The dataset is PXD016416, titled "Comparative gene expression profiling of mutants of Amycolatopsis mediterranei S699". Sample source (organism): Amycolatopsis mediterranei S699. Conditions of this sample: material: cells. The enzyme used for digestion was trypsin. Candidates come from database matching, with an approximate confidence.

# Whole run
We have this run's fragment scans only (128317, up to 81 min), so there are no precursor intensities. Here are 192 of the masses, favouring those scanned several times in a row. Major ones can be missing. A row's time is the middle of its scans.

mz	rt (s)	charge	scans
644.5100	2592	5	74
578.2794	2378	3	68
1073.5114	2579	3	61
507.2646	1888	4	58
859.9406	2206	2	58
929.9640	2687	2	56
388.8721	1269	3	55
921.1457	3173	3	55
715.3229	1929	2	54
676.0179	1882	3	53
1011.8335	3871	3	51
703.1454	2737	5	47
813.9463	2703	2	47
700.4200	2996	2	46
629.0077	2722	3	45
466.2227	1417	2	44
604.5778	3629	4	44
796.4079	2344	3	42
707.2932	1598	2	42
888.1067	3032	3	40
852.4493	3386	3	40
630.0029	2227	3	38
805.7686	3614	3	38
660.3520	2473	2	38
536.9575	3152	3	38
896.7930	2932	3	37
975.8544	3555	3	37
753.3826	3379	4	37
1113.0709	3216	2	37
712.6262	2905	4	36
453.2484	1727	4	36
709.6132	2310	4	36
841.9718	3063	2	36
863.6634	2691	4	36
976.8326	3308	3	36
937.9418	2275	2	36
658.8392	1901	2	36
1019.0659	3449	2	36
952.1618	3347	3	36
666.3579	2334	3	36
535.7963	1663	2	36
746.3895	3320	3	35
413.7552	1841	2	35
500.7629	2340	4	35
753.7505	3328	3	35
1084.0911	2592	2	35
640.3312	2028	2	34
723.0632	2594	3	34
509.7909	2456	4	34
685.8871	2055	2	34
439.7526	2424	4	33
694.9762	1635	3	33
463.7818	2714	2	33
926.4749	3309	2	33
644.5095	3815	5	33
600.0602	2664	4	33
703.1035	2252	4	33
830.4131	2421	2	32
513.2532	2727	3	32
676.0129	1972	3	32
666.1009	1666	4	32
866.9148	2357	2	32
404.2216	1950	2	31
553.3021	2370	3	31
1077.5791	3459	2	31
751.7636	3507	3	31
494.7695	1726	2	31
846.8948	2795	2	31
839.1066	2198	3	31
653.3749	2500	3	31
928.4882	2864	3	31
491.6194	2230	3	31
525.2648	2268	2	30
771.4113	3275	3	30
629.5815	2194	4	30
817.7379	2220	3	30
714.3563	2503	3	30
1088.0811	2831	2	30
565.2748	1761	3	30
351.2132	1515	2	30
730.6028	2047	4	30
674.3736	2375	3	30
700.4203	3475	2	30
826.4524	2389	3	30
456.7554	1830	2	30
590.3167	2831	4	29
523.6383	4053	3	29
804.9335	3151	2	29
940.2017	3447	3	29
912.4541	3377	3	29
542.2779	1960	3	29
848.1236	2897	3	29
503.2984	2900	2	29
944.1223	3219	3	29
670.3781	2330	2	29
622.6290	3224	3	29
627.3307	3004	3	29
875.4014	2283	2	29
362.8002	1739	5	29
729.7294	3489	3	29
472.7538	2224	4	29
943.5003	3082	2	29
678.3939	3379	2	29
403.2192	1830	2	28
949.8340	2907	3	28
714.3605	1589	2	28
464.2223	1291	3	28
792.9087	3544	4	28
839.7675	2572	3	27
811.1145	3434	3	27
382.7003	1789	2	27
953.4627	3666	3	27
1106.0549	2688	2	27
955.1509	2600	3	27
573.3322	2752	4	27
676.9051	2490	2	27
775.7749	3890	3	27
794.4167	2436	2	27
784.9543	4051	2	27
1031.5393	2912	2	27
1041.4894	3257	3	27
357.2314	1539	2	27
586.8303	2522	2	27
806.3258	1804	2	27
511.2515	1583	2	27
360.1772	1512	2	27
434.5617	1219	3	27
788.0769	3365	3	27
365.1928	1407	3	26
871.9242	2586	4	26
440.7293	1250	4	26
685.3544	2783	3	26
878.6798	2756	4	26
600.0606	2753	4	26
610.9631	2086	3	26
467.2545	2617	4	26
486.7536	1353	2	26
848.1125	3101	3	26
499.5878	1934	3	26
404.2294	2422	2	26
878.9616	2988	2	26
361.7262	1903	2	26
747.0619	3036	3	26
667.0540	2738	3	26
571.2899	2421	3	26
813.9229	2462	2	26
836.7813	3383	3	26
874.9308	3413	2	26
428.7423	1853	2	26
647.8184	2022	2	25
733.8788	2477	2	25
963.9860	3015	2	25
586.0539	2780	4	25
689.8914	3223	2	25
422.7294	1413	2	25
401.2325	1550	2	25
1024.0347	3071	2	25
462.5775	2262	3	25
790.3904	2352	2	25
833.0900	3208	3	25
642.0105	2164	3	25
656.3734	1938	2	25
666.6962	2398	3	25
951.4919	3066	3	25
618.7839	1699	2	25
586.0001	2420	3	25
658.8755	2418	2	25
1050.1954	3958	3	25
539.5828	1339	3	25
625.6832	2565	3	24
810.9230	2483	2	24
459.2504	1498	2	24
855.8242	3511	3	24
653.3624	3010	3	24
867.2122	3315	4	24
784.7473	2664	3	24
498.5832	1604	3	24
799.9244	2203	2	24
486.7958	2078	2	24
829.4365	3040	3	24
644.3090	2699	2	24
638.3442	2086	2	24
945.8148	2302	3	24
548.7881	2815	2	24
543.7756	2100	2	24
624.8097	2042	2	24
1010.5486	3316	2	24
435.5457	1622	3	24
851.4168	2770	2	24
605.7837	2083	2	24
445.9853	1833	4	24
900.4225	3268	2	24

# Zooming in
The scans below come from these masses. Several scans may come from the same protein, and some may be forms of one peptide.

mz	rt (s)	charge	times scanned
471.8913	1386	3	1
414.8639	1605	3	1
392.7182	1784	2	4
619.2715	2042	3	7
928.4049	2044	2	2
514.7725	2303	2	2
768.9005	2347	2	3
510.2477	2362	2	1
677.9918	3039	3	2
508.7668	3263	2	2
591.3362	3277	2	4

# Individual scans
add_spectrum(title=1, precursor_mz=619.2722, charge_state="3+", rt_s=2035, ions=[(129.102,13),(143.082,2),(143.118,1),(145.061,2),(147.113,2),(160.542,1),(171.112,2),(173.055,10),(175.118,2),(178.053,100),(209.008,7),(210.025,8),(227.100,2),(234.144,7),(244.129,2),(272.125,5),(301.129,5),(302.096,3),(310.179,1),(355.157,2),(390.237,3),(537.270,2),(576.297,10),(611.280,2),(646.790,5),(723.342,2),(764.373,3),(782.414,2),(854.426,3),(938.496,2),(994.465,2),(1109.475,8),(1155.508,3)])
Annotation: 129.10 -> y1-H2O; 145.06 -> a2; 147.11 -> y1; 173.06 -> b2; 234.14 -> y2; 244.13 -> int(GVS); 302.10 -> b3; 390.24 -> y4; 576.30 -> y6; 646.79 -> y12²⁺; 764.37 -> y8; 1155.51 -> y11
Top candidate: GDEVYHFDESTGEGVSK
Confidence: 99%

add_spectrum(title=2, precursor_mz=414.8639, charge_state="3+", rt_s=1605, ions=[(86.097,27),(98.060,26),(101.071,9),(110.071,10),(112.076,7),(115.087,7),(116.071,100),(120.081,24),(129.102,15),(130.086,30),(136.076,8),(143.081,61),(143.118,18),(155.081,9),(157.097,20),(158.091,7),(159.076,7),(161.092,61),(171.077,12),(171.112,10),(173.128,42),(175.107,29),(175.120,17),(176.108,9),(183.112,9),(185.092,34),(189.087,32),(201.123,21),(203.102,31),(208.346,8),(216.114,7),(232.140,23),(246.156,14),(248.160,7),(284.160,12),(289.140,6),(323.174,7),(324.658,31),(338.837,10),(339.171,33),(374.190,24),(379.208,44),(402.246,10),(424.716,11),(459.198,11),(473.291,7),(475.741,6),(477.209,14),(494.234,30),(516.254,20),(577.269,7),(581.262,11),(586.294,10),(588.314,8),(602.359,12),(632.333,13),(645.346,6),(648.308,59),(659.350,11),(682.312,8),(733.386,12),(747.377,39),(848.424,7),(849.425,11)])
Annotation: -
Top candidate: unassigned

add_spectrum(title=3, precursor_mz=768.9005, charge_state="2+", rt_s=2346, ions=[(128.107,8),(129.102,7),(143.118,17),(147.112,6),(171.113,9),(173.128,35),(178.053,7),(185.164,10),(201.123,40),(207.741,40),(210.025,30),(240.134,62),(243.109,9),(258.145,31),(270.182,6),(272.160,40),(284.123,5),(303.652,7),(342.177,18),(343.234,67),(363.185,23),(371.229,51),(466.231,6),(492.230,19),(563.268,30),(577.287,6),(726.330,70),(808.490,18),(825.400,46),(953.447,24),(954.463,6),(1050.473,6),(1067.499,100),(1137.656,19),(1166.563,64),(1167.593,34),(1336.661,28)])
Annotation: 129.10 -> y1-H2O; 143.12 -> int(GL-CO); 147.11 -> y1; 171.11 -> int(GL); 173.13 -> a2; 201.12 -> b2; 240.13 -> b3-H2O; 243.11 -> int(NQ); 258.15 -> b3; 270.18 -> int(GLV); 272.16 -> int(TGL); 342.18 -> int(VNQ); 343.23 -> a4; 363.19 -> y3; 371.23 -> b4; 492.23 -> y4; 563.27 -> y5; 726.33 -> y6; 825.40 -> y7; 953.45 -> y8; 1050.47 -> y9-NH3; 1067.50 -> y9; 1166.56 -> y10; 1336.66 -> y12
Top candidate: VTGLVNQVYAESEK
Confidence: 99%

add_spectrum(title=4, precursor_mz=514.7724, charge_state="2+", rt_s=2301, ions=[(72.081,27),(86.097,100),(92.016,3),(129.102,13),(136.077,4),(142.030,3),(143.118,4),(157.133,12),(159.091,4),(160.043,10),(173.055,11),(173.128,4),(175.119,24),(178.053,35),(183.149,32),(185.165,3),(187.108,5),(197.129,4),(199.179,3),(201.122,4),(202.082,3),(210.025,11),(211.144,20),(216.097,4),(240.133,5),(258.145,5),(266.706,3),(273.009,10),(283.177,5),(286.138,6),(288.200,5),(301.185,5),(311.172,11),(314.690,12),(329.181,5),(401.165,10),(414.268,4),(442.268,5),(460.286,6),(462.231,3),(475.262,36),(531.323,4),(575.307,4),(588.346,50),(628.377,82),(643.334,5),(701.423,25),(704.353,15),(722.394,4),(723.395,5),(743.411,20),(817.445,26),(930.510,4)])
Annotation: 86.10 -> immonium L/I; 173.06 -> b2; 175.12 -> y1; 258.15 -> a3; 286.14 -> b3; 288.20 -> y2; 314.69 -> y6²⁺; 401.17 -> b4; 460.29 -> y4; 531.32 -> y5; 628.38 -> y6; 743.41 -> y7
Top candidate: DGLDPATALR
Confidence: 99%
Another precursor seems to contribute: AGSLLLGGSVR (2+, m/z 515.31): 216.10 -> b3; 329.18 -> b4; 442.27 -> b5; 475.26 -> y5; 588.35 -> y6; 701.42 -> y7

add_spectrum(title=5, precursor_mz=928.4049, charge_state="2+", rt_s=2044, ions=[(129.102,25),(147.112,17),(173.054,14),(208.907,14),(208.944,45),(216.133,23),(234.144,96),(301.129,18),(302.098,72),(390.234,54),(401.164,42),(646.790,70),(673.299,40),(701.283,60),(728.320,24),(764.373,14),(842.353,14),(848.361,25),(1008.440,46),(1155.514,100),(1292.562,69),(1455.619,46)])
Same neutral mass as scan 1, at another charge and at about the same time. The peaks in common include that scan's b2, b3, y1, y2, y4, y8, y11 and y12²⁺.
Annotation: 129.10 -> y1-H2O; 147.11 -> y1; 173.05 -> b2; 216.13 -> y2-H2O; 234.14 -> y2; 301.13 -> int(YH); 302.10 -> b3; 390.23 -> y4; 401.16 -> b4; 646.79 -> y12²⁺; 701.28 -> b6; 728.32 -> y13²⁺; 764.37 -> y8; 848.36 -> b7; 1008.44 -> y10; 1155.51 -> y11; 1292.56 -> y12; 1455.62 -> y13
Top candidate: GDEVYHFDESTGEGVSK
Confidence: 99%

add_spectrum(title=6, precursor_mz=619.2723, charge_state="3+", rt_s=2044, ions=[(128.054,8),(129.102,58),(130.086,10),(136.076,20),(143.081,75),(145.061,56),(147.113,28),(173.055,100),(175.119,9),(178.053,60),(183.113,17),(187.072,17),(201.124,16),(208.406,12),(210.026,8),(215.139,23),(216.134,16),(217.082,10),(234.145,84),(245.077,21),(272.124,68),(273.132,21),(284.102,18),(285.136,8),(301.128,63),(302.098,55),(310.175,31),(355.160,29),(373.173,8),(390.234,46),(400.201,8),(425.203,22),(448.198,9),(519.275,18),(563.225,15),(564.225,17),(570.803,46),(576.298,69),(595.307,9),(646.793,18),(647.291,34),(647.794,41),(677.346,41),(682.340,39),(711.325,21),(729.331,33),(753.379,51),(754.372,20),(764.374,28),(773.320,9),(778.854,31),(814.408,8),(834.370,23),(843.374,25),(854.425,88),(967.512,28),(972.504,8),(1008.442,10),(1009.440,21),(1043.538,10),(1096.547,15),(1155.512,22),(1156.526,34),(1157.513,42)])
The same neutral mass as scan 5, at another charge and at about the same time. Shared peaks include that scan's b3, y1, y2, y4, y8, y10, y11 and y12²⁺.
Annotation: 129.10 -> y1-H2O; 130.09 -> y1-NH3; 136.08 -> immonium Y; 145.06 -> a2; 147.11 -> y1; 173.06 -> b2; 216.13 -> y2-H2O; 234.15 -> y2; 302.10 -> b3; 373.17 -> int(EGVS); 390.23 -> y4; 448.20 -> int(YHF); 519.28 -> y5; 563.23 -> int(YHFD); 564.23 -> b5; 576.30 -> y6; 646.79 -> y12²⁺; 677.35 -> y7; 764.37 -> y8; 1008.44 -> y10; 1155.51 -> y11
Top candidate: GDEVYHFDESTGEGVSK
Confidence: 99%
Another precursor seems to contribute: AAELTASAVDYK (2+, m/z 619.82): 143.08 -> b2; 272.12 -> b3; 310.18 -> y2; 425.20 -> y3; 595.31 -> y5; 682.34 -> y6; 753.38 -> y7; 854.43 -> y8; 967.51 -> y9; 1096.55 -> y10

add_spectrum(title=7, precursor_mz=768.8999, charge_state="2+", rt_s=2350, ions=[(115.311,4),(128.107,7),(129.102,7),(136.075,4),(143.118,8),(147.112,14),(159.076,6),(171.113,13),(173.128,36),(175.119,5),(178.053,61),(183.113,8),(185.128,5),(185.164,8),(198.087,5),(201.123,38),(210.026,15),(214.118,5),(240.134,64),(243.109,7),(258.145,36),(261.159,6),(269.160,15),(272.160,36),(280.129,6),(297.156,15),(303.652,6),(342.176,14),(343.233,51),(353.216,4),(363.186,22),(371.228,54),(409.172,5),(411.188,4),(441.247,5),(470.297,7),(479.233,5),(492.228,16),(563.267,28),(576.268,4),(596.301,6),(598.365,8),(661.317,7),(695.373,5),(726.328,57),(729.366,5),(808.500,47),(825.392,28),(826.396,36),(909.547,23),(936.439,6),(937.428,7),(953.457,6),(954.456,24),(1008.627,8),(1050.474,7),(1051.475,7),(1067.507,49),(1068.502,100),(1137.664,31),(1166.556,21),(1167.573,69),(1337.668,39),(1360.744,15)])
Same precursor as scan 3 and at about the same time. Shared peaks include that scan's y3, y4, y5, y6, y7, y8, y9 and y10.
Annotation: 129.10 -> y1-H2O; 136.08 -> immonium Y; 143.12 -> int(GL-CO); 147.11 -> y1; 159.08 -> int(TG); 171.11 -> int(GL); 173.13 -> a2; 183.11 -> b2-H2O; 201.12 -> b2; 214.12 -> int(VN); 240.13 -> b3-H2O; 243.11 -> int(NQ); 258.15 -> b3; 272.16 -> int(TGL); 342.18 -> int(VNQ); 343.23 -> a4; 353.22 -> b4-H2O; 363.19 -> y3; 371.23 -> b4; 441.25 -> int(VNQV); 470.30 -> b5; 492.23 -> y4; 563.27 -> y5; 695.37 -> b7-NH3; 726.33 -> y6; 825.39 -> y7; 936.44 -> y8-NH3; 953.46 -> y8; 1050.47 -> y9-NH3; 1051.48 -> y9-NH3 isotope; 1067.51 -> y9; 1166.56 -> y10
Top candidate: VTGLVNQVYAESEK
Confidence: 99%

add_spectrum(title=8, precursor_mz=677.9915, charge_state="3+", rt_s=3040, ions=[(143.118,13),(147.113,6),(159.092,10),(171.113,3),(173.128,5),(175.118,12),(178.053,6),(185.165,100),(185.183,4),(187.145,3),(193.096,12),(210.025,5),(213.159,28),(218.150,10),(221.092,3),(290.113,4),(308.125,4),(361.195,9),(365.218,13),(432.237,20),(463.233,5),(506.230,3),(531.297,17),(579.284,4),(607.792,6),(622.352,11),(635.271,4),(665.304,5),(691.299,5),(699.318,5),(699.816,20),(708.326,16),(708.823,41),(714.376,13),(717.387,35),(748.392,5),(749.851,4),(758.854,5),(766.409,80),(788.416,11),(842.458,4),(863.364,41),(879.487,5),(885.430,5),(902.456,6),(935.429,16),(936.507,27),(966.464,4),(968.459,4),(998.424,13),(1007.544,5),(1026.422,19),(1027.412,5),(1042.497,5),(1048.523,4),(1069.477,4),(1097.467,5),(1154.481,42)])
Annotation: -
Top candidate: unidentified

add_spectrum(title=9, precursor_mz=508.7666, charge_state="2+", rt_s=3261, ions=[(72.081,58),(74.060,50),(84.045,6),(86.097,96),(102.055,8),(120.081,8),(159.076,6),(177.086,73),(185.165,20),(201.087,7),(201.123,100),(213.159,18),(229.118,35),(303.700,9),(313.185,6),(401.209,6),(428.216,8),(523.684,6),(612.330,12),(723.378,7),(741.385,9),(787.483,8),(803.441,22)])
Annotation: 72.08 -> immonium V; 74.06 -> immonium T; 84.05 -> immonium E-H2O; 86.10 -> immonium L/I; 102.06 -> immonium E; 159.08 -> y2-H2O; 177.09 -> y2; 201.09 -> int(AE); 201.12 -> a2; 229.12 -> b2; 313.19 -> int(LGAA); 428.22 -> b5; 612.33 -> b7; 723.38 -> b8-H2O; 741.39 -> b8
Top candidate: DLGAALAEVTG
Confidence: 99%

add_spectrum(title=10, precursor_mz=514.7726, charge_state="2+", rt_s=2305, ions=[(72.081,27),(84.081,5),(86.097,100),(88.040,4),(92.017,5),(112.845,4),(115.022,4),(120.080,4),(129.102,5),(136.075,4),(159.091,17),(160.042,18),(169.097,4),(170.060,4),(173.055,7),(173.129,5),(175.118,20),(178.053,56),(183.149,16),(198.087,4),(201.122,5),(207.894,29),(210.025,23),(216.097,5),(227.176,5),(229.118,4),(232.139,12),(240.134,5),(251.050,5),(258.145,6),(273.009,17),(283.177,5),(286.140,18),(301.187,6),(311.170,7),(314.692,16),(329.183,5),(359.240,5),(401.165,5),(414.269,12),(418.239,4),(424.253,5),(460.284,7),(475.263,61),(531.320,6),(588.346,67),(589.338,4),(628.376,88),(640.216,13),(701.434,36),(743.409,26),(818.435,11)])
The same precursor as scan 4 and at about the same time. Shared peaks include that scan's b3, b4, y1, y4, y5, y6, y6²⁺ and y7.
Annotation: 86.10 -> immonium L/I; 88.04 -> a1; 173.06 -> b2; 175.12 -> y1; 258.15 -> a3; 286.14 -> b3; 314.69 -> y6²⁺; 359.24 -> y3; 401.17 -> b4; 460.28 -> y4; 531.32 -> y5; 628.38 -> y6; 743.41 -> y7
Top candidate: DGLDPATALR
Confidence: 99%
Another precursor seems to contribute: AGSLLLGGSVR (2+, m/z 515.31): 216.10 -> b3; 329.18 -> b4; 418.24 -> y4; 475.26 -> y5; 588.35 -> y6

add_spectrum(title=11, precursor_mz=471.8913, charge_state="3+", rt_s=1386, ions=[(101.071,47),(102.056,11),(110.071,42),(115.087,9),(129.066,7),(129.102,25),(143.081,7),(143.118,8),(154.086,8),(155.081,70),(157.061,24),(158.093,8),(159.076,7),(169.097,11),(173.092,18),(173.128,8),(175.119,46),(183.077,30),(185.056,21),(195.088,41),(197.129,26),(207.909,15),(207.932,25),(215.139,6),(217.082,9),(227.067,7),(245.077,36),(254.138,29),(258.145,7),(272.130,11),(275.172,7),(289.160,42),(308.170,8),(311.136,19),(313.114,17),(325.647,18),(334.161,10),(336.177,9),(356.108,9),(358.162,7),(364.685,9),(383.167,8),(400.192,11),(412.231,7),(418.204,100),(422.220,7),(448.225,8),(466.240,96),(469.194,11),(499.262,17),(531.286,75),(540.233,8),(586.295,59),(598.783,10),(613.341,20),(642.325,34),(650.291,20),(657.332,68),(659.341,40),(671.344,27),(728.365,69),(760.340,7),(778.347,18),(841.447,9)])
Annotation: 101.07 -> immonium Q; 102.06 -> a1; 110.07 -> immonium H; 129.10 -> y1-H2O; 173.09 -> a2; 183.08 -> b2-H2O; 258.15 -> y2-NH3; 275.17 -> y2; 311.14 -> b3-H2O; 358.16 -> int(DEL); 364.69 -> y7²⁺; 383.17 -> int(ASSH); 412.23 -> y3; 499.26 -> y4; 586.30 -> y5; 598.78 -> y11-NH3²⁺; 657.33 -> y6; 728.37 -> y7; 841.45 -> y8
Top candidate: EAQDELAASSHQK
Confidence: 99%

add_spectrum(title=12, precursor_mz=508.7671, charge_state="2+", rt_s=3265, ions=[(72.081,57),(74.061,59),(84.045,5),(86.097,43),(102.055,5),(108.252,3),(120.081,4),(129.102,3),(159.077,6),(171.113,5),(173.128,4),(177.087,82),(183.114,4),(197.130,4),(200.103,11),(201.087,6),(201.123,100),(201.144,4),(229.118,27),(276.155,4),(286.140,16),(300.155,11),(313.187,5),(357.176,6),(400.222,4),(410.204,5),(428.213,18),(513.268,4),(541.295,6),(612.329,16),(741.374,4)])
The same precursor as scan 9 and at about the same time. The peaks in common include that scan's b2, b5, b7, b8 and y2.
Annotation: 72.08 -> immonium V; 74.06 -> immonium T; 84.05 -> immonium E-H2O; 86.10 -> immonium L/I; 102.06 -> immonium E; 159.08 -> y2-H2O; 171.11 -> int(LG); 177.09 -> y2; 200.10 -> int(GAA); 201.09 -> int(AE); 201.12 -> a2; 229.12 -> b2; 276.16 -> y3; 286.14 -> b3; 300.16 -> int(AEV); 313.19 -> int(LGAA); 357.18 -> b4; 410.20 -> b5-H2O; 428.21 -> b5; 541.30 -> b6; 612.33 -> b7; 741.37 -> b8
Top candidate: DLGAALAEVTG
Confidence: 99%

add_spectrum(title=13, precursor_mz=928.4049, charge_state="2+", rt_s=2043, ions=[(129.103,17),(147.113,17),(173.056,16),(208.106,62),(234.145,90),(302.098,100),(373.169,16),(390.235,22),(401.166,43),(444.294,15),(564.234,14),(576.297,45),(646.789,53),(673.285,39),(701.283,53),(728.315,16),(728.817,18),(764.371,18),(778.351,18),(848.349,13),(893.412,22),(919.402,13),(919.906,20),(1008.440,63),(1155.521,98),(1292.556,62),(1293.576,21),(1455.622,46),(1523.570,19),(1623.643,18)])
Same precursor as scan 5 and at about the same time. Recurring here: that scan's y4, y8, y10, y11, y12, y12²⁺, y13 and y13²⁺.
Annotation: 129.10 -> y1-H2O; 147.11 -> y1; 173.06 -> b2; 234.15 -> y2; 302.10 -> b3; 373.17 -> a4; 390.24 -> y4; 401.17 -> b4; 564.23 -> b5; 576.30 -> y6; 646.79 -> y12²⁺; 701.28 -> b6; 728.32 -> y13²⁺; 728.82 -> y13²⁺ isotope; 764.37 -> y8; 848.35 -> b7; 893.41 -> y9; 919.40 -> parent-H2O²⁺; 919.91 -> parent-NH3²⁺; 1008.44 -> y10; 1155.52 -> y11; 1292.56 -> y12; 1455.62 -> y13; 1523.57 -> b14
Top candidate: GDEVYHFDESTGEGVSK
Confidence: 99%

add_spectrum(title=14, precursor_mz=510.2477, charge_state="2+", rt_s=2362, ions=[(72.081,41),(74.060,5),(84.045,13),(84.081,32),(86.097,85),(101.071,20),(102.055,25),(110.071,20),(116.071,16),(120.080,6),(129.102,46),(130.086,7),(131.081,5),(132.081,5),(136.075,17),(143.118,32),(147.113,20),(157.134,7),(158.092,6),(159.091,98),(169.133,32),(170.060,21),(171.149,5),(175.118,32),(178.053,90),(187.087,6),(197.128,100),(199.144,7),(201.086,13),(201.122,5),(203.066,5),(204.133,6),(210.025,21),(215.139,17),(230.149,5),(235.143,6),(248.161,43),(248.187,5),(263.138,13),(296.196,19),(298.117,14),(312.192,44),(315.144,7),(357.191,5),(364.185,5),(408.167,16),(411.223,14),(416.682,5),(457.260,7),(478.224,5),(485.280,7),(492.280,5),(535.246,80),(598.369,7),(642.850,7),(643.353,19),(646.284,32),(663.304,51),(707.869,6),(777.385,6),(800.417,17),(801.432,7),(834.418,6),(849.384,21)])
Annotation: 74.06 -> immonium T; 84.05 -> immonium Q-NH3; 86.10 -> immonium L/I; 101.07 -> immonium Q; 143.12 -> a2; 158.09 -> y1-NH3; 159.09 -> immonium W; 175.12 -> y1; 357.19 -> b3; 416.68 -> y7-NH3²⁺; 478.22 -> y4; 535.25 -> y5; 646.28 -> y6-NH3; 663.30 -> y6; 849.38 -> y7
Top candidate: GLWQGSTDR
Confidence: 99%

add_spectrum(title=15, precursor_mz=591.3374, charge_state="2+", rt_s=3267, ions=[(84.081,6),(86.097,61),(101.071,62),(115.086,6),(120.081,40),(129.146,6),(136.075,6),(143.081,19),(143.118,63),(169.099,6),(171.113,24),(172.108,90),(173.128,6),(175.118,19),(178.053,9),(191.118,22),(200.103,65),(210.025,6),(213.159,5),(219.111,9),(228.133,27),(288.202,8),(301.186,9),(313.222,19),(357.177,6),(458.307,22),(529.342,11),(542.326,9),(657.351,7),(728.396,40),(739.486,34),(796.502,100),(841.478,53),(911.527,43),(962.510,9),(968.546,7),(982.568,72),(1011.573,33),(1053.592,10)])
Annotation: -
Top candidate: no peptide assigned
A peptide near this m/z would explain some peaks: AVGILADLQGPK (2+, m/z 591.34): 171.11 -> b2; 228.13 -> b3; 301.19 -> y3; 542.33 -> y5; 728.40 -> y7; 841.48 -> y8

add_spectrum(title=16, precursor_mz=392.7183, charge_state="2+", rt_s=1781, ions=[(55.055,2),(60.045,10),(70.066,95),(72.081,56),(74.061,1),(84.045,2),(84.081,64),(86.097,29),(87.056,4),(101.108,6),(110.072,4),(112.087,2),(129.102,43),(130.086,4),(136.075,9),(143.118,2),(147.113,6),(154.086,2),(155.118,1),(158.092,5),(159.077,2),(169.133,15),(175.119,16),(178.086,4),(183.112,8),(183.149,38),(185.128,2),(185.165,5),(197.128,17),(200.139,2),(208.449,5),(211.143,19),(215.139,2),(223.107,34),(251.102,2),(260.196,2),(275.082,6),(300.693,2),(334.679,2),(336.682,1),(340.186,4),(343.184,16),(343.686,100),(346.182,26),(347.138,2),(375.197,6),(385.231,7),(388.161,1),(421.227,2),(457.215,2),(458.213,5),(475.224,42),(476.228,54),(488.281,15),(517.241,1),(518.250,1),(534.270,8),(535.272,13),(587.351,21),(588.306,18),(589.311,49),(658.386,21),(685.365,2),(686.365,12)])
Annotation: 70.07 -> immonium P; 72.08 -> immonium V; 84.05 -> immonium E-H2O; 86.10 -> immonium L/I; 112.09 -> immonium R-NH3; 158.09 -> y1-NH3; 169.13 -> a2; 175.12 -> y1; 197.13 -> b2; 340.19 -> int(PLE); 343.18 -> y7²⁺; 346.18 -> y4; 457.22 -> y5-H2O; 475.22 -> y5; 588.31 -> y6; 685.37 -> y7
Top candidate: VPLEGGGR
Confidence: 99%

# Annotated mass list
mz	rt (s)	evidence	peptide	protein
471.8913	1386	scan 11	EAQDELAASSHQK	Acetyl-CoA acetyltransferase (A0A9R0P7T6)
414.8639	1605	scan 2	unknown	-
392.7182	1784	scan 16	VPLEGGGR	DUF3117 domain-containing protein (A0A9R0NS45)
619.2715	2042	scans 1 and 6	GDEVYHFDESTGEGVSK	Metallo-dependent hydrolase (A0A9R0P6J5)
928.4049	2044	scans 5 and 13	GDEVYHFDESTGEGVSK	Metallo-dependent hydrolase (A0A9R0P6J5)
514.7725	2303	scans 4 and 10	DGLDPATALR	Metallo-dependent hydrolase (A0A9R0P6J5)
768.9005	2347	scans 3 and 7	VTGLVNQVYAESEK	N-acetyltransferase domain-containing protein (A0A9R0NUM3)
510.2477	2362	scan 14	GLWQGSTDR	N-acetyltransferase domain-containing protein (A0A9R0NUM3)
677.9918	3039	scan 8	unknown	-
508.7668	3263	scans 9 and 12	DLGAALAEVTG	DUF3117 domain-containing protein (A0A9R0NS45)
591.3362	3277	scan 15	unknown	-

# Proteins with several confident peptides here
- Scans 1, 4, 5, 6, 10 and 13: 2 peptides of Metallo-dependent hydrolase (RAM_43290, A0A9R0P6J5). These scans cover residues 324-333 and 381-397 of its 405 residues.
- Scans 3, 7 and 14: 2 peptides of N-acetyltransferase domain-containing protein (RAM_11975, A0A9R0NUM3). These scans cover residues 18-40 of its 174 residues.
- Scans 9, 12 and 16: 2 peptides of DUF3117 domain-containing protein (RAM_05395, A0A9R0NS45). These scans cover residues 3-10 and 22-32 of its 32 residues.